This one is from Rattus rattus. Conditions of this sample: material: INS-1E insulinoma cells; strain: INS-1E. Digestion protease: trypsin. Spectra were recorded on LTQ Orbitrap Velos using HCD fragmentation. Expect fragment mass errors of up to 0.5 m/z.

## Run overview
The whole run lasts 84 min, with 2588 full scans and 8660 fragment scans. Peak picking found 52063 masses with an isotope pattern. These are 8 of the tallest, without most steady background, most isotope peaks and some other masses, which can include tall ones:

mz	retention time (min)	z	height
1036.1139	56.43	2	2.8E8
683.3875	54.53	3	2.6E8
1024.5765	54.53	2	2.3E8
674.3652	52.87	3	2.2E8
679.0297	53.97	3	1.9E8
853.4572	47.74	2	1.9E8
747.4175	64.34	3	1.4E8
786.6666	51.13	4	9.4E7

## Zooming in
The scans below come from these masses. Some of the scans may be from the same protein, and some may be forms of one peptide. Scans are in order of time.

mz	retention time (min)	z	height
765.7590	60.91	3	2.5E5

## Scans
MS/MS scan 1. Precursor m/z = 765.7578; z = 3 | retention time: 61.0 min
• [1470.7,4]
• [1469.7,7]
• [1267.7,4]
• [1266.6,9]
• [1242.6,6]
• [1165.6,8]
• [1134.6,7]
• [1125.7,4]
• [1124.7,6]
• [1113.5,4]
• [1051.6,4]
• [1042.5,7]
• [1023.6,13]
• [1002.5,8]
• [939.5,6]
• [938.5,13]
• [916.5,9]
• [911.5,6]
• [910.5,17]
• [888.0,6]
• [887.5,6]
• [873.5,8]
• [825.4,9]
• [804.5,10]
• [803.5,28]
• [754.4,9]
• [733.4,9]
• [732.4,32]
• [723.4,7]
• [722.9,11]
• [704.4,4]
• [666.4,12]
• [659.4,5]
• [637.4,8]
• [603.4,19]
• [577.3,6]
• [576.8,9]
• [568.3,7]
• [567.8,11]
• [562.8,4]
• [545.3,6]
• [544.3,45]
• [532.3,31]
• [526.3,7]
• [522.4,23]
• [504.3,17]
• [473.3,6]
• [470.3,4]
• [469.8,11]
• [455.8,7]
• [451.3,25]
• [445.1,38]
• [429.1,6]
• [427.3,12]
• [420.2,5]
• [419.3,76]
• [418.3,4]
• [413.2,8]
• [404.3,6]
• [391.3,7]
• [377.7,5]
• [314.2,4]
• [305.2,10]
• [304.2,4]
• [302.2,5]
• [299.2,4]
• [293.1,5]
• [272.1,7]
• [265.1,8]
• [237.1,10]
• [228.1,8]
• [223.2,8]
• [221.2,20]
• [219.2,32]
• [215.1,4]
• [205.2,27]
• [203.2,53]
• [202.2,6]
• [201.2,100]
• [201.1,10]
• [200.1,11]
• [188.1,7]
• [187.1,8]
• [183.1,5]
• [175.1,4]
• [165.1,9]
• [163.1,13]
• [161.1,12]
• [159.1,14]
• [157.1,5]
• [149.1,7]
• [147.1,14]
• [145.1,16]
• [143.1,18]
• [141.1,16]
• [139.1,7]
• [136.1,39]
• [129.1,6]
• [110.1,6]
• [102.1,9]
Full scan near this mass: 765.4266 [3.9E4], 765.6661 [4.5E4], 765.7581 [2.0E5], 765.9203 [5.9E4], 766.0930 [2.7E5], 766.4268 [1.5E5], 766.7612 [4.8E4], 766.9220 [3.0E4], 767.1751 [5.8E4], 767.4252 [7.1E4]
Annotation: 221.2 y2 +TT, 404.3 b1 +(itraq8)-V, 102.1 y1-H2O
Call: (itraq8)-VLRQEAAAGPPPAAGLSSPTT 0.30
Source protein: RCG50056 (rCG_50056, A6JV56, Rattus norvegicus), if the peptide is right

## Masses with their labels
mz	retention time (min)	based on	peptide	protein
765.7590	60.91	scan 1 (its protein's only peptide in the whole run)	(itraq8)-VLRQEAAAGPPPAAGLSSPTT (only a guess)	RCG50056 (A6JV56), if the peptide is right (rests on one peptide)